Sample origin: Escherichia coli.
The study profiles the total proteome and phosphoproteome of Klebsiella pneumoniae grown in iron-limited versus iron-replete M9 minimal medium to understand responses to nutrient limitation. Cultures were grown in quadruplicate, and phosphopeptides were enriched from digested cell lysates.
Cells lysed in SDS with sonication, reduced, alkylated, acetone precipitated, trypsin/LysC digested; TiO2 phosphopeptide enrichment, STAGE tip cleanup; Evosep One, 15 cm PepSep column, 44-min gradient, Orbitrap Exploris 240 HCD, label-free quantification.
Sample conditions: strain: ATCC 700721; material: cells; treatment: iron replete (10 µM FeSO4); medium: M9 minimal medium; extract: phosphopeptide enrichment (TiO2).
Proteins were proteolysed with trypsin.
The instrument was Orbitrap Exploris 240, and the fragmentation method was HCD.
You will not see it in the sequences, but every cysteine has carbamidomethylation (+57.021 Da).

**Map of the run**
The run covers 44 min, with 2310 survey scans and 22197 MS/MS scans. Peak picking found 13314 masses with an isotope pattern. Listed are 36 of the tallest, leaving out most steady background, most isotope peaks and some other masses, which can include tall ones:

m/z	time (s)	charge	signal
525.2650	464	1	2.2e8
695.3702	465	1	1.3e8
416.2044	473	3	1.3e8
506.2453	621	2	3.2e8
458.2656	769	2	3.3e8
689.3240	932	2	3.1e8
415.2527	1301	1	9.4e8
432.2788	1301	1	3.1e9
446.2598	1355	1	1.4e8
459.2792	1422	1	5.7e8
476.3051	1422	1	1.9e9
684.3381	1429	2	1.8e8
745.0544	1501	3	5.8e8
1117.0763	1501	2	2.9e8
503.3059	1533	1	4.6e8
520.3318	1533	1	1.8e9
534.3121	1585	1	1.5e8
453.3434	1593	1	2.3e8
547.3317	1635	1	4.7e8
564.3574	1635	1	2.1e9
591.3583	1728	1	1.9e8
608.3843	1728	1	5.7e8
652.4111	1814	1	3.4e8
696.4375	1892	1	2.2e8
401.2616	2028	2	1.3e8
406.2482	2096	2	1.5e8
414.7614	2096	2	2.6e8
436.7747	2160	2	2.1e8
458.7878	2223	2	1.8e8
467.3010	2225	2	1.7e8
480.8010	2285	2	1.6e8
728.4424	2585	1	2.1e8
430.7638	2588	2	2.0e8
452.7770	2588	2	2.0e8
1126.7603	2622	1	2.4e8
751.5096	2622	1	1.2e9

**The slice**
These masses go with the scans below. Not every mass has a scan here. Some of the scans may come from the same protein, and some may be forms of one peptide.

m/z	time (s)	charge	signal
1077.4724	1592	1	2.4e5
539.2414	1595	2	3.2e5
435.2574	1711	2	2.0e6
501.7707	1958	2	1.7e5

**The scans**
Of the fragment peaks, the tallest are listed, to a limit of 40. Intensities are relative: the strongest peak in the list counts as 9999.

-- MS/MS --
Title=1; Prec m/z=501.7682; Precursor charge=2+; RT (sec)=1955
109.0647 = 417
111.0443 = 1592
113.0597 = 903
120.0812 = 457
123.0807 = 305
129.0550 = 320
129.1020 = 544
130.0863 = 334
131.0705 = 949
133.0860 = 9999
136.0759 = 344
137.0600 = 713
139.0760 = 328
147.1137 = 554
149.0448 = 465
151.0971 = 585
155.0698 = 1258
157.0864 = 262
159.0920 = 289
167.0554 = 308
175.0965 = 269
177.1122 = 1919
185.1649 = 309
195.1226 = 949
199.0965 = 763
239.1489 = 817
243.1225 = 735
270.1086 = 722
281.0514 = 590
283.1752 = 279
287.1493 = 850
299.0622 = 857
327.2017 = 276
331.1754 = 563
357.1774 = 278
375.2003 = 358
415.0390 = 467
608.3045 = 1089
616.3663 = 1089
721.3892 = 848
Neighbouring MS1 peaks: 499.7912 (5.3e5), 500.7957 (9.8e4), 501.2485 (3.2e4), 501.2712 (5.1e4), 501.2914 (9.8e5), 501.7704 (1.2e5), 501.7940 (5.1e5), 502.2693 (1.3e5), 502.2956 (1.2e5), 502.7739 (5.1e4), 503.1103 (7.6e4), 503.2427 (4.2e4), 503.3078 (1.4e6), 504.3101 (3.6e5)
Peak annotations:
147.1137  y1 +K
608.3045  y5
721.3892  y6 +L
129.1020  y1-H2O
130.0863  y1-NH3
120.0812  imm. F
Top candidate: (pyro)-QAVLDQFAK
Estimated probability: 0.90
Protein: Probable quinol monooxygenase YgiN (ygiN, P0ADU3, Escherichia coli)

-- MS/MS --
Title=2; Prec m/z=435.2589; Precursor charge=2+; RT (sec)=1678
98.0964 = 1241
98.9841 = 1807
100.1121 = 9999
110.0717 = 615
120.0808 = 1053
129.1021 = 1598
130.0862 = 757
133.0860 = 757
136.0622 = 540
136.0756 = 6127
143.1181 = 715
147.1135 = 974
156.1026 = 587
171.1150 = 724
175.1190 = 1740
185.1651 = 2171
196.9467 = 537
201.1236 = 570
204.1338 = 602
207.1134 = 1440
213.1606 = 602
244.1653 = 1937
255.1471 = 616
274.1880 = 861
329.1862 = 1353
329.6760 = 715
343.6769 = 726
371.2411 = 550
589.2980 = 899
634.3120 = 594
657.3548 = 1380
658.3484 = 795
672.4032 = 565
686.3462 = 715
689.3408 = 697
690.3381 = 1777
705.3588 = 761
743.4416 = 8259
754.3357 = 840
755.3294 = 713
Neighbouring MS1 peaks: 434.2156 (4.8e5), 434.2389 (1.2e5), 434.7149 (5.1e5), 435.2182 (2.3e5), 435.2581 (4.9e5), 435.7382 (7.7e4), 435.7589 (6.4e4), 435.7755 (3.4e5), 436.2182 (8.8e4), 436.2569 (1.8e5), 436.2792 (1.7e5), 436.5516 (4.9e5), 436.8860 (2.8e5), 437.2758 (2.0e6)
Peak annotations:
147.1135  y1 +K
204.1338  y2 +G
657.3548  y6
329.1862  y6++
213.1606  b2 +VL
129.1021  y1-H2O
130.0862  y1-NH3
185.1651  a2
Top candidate: VLPELNGK
Estimated probability: 0.90

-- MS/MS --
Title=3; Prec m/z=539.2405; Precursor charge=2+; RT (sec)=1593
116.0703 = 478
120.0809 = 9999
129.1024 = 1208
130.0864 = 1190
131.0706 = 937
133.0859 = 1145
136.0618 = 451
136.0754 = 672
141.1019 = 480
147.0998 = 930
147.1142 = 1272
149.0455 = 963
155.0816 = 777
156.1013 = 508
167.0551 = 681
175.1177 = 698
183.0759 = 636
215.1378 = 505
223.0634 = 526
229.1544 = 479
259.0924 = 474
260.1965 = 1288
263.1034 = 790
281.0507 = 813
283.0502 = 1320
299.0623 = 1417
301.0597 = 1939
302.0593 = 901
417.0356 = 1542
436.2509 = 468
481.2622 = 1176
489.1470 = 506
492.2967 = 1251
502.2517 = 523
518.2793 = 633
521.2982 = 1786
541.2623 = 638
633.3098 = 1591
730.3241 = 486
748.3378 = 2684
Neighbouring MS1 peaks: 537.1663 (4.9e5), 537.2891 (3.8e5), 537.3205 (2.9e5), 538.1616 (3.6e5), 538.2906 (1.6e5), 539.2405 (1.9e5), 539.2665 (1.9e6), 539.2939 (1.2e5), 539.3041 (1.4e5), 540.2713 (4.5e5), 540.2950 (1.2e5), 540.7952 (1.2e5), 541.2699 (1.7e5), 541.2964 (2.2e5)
Peak annotations:
147.1142  y1 +K
260.1965  y2 +L
518.2793  y4 +EE
633.3098  y5 +D
748.3378  y6 +D
183.0759  b2 +(pyro)-QA
129.1024  y1-H2O
130.0864  y1-NH3
730.3241  y6-H2O
155.0816  a2
259.0924  int EE
263.1034  int FD
489.1470  int DDEE
120.0809  imm. F
Top candidate: (pyro)-QAFDDEELK
Estimated probability: 0.99

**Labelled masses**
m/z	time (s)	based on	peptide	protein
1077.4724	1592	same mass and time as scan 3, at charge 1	(pyro)-QAFDDEELK	-
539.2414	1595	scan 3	(pyro)-QAFDDEELK	-
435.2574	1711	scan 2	VLPELNGK	-
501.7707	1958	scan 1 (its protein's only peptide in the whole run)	(pyro)-QAVLDQFAK	ygiN (rests on one peptide)